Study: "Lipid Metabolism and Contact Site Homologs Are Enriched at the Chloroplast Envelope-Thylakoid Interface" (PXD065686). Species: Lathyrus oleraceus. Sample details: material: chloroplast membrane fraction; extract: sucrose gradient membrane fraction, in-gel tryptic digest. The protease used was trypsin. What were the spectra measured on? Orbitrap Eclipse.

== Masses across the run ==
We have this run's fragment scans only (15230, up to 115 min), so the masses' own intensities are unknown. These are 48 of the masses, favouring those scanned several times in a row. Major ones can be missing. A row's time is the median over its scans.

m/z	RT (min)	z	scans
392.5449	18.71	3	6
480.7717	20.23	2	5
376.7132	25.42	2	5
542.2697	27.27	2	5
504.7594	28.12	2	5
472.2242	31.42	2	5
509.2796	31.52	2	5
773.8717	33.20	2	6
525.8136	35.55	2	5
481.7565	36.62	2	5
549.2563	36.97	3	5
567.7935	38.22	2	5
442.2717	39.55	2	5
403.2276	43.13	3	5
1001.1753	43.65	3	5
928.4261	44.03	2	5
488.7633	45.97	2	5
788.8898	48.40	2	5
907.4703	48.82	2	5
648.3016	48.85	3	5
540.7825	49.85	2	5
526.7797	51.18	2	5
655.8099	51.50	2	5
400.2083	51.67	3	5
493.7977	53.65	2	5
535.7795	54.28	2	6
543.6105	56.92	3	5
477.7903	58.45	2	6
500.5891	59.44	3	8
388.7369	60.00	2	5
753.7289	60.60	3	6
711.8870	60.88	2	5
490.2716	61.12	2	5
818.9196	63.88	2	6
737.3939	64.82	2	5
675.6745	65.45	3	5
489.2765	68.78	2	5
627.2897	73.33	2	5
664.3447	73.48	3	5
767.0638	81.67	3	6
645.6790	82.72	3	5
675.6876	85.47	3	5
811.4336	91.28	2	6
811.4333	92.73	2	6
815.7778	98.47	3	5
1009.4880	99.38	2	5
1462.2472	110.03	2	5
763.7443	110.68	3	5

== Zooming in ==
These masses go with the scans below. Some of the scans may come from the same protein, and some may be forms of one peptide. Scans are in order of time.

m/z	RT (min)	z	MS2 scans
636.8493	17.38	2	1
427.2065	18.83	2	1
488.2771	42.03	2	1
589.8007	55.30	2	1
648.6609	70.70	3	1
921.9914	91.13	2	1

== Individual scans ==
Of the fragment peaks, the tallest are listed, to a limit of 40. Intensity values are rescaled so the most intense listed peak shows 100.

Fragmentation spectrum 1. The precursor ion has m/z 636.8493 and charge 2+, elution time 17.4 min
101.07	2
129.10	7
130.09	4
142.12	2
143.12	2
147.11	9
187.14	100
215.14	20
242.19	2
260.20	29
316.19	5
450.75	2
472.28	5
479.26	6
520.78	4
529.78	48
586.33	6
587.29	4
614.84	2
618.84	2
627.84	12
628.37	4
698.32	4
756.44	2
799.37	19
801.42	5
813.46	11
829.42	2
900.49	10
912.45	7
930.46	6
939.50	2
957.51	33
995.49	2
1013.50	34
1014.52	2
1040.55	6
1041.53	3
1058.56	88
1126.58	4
Putative peptide: TITGSGQRPDLK (secure, 99%)
From: PsbP domain-containing protein 7 (KIW84_064069, A0A9D4WB77)
Ion assignments:
  101.07 Q immonium
  129.10 y1-H2O
  130.09 y1-NH3
  147.11 y1
  187.14 a2
  215.14 b2
  242.19 y2-H2O
  260.20 y2
  316.19 b3
  450.75 y8^2
  472.28 y4
  479.26 y9^2
  520.78 y10-H2O^2
  529.78 y10^2
  586.33 y11^2
  627.84 precursor-H2O^2
  756.44 y6
  801.42 b8
  813.46 y7
  900.49 y8
  939.50 y9-H2O
  957.51 y9
  995.49 b10-H2O
  1013.50 b10
  1040.55 y10-H2O
  1041.53 y10-NH3
  1058.56 y10
  1126.58 b11

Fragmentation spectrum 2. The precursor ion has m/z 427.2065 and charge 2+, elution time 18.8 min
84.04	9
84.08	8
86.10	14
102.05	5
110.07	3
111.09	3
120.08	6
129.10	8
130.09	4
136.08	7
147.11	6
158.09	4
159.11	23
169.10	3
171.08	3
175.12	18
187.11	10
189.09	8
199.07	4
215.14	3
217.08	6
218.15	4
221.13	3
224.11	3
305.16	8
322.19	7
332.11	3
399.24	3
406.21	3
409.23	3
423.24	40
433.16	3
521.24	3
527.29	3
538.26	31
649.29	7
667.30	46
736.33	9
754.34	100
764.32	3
Putative peptide: VSEDTFR (secure, 99%)
From: Uncharacterized protein (KIW84_062968, A0A9D4W8E9)
Ion assignments:
  84.04 E-H2O immonium
  102.05 E immonium
  120.08 F immonium
  158.09 y1-NH3
  159.11 a2
  169.10 b2-H2O
  175.12 y1
  187.11 b2
  189.09 internal SE-CO
  199.07 internal SE-H2O
  217.08 internal SE
  305.16 y2-NH3
  322.19 y2
  332.11 internal SED
  406.21 y3-NH3
  423.24 y3
  433.16 internal SEDT
  521.24 y4-NH3
  538.26 y4
  649.29 y5-H2O
  667.30 y5
  736.33 y6-H2O
  754.34 y6

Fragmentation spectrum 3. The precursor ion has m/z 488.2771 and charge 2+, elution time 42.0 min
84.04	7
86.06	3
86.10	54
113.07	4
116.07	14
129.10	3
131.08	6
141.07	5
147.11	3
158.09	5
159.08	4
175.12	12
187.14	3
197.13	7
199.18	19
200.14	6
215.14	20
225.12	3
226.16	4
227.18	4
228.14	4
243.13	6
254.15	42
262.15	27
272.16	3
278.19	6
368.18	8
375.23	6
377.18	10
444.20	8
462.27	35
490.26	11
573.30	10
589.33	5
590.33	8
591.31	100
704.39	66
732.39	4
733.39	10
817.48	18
Putative peptide: GTLIESSLR (secure, 99%)
From: PsbP domain-containing protein 7 (KIW84_064069, A0A9D4WB77)
Ion assignments:
  84.04 E-H2O immonium
  86.10 L/I immonium
  131.08 a2
  141.07 b2-H2O
  158.09 y1-NH3
  159.08 b2
  175.12 y1
  187.14 internal TL-CO
  197.13 internal TL-H2O
  199.18 internal LI-CO
  215.14 internal TL
  225.12 internal IE-H2O
  227.18 internal LI
  243.13 internal IE
  254.15 b3-H2O
  272.16 b3
  375.23 y3
  462.27 y4
  573.30 y5-H2O
  591.31 y5
  704.39 y6
  817.48 y7

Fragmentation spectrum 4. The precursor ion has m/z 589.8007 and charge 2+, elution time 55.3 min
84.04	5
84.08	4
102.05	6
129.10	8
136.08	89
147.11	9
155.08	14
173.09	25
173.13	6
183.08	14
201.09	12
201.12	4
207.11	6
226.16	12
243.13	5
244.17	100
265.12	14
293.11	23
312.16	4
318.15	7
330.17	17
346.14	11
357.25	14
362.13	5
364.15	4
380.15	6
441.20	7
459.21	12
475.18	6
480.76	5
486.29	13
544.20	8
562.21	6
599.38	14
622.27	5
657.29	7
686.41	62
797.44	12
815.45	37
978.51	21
Putative peptide: EAYESIEIPK (secure, 99%)
From: ATP synthase subunit d, mitochondrial (KIW84_065019, A0A9D4WDD3)
Ion assignments:
  84.04 E-H2O immonium
  84.08 K-NH3 immonium
  102.05 a1
  129.10 y1-H2O
  136.08 Y immonium
  147.11 y1
  173.09 a2
  173.13 internal SI-CO
  183.08 b2-H2O
  201.09 b2
  201.12 internal SI
  226.16 y2-H2O
  243.13 internal IE
  244.17 y2
  265.12 internal YE-CO
  293.11 internal YE
  312.16 internal ESI-H2O
  330.17 internal ESI
  346.14 b3-H2O
  357.25 y3
  362.13 internal YES-H2O
  364.15 b3
  380.15 internal YES
  459.21 internal ESIE
  475.18 b4-H2O
  480.76 y8-H2O^2
  486.29 y4
  562.21 b5-H2O
  599.38 y5
  686.41 y6
  797.44 y7-H2O
  815.45 y7
  978.51 y8

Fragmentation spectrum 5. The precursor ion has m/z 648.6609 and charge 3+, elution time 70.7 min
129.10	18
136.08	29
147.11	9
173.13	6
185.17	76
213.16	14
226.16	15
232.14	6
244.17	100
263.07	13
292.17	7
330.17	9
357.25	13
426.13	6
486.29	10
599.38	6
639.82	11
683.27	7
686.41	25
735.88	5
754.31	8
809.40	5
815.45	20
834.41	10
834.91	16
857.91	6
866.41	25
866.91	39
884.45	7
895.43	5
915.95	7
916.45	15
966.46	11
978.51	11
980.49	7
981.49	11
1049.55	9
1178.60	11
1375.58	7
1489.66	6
Relative to scan 4, the neutral mass is about 765.37 Da heavier. Recurring here: scan 4's y1, y2, y3, y4, y5, y6, y7 and y8. Shifted by that mass: scan 4's b2 to 966.46 (b8 here).
Putative peptide: LVDM(+15.99)YKEAYESIEIPK (secure, 99%)
From: ATP synthase subunit d, mitochondrial (KIW84_065019, A0A9D4WDD3)
Ion assignments:
  129.10 y1-H2O
  136.08 Y immonium
  147.11 y1
  185.17 a2
  213.16 b2
  226.16 y2-H2O
  244.17 y2
  263.07 internal DM(+15.99)
  292.17 internal YK
  330.17 internal ESI
  357.25 y3
  426.13 internal DM(+15.99)Y
  486.29 y4
  599.38 y5
  686.41 y6
  815.45 y7
  834.41 y14-CH4SO^2
  834.91 y14-CH4SO^2 isotope
  866.41 y14^2
  866.91 y14^2 isotope
  895.43 b7
  915.95 y15^2
  966.46 b8
  978.51 y8
  1049.55 y9
  1178.60 y10

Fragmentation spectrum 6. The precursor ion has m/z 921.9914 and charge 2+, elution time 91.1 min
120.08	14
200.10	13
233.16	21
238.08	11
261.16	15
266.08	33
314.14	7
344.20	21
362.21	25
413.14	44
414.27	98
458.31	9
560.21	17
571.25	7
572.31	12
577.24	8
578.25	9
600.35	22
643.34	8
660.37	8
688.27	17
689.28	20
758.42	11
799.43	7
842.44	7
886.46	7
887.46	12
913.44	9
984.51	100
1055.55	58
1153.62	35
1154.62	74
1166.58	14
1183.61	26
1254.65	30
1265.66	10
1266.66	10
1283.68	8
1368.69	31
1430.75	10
Putative peptide: LFTLNAQAPESAWPGLK (secure, 99%)
From: PsbP domain-containing protein 7 (KIW84_064069, A0A9D4WB77)
Ion assignments:
  120.08 F immonium
  200.10 internal AQ
  233.16 a2
  261.16 b2
  344.20 b3-H2O
  362.21 b3
  414.27 y4
  571.25 internal PESAW
  572.31 b5-NH3
  600.35 y5
  643.34 b6-NH3
  660.37 b6
  758.42 y7
  842.44 b8-NH3
  887.46 y8
  984.51 y9
  1055.55 y10
  1166.58 y11-NH3
  1183.61 y11
  1254.65 y12
  1368.69 y13

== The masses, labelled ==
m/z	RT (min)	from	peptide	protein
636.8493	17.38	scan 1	TITGSGQRPDLK	PsbP domain-containing protein 7 (A0A9D4WB77)
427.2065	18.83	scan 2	VSEDTFR	Uncharacterized protein (A0A9D4W8E9)
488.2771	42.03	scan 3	GTLIESSLR	PsbP domain-containing protein 7 (A0A9D4WB77)
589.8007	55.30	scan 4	EAYESIEIPK	ATP synthase subunit d, mitochondrial (A0A9D4WDD3)
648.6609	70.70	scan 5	LVDM(+15.99)YKEAYESIEIPK	ATP synthase subunit d, mitochondrial (A0A9D4WDD3)
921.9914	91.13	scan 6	LFTLNAQAPESAWPGLK	PsbP domain-containing protein 7 (A0A9D4WB77)

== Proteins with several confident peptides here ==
- Scans 1, 3 and 6: 3 peptides of PsbP domain-containing protein 7 (KIW84_064069, A0A9D4WB77). These scans cover residues 195-215 and 251-267 of its 281 residues.
- Scans 4 and 5: 2 peptides of ATP synthase subunit d, mitochondrial (KIW84_065019, A0A9D4WDD3). These scans cover residues 75-90 of its 168 residues.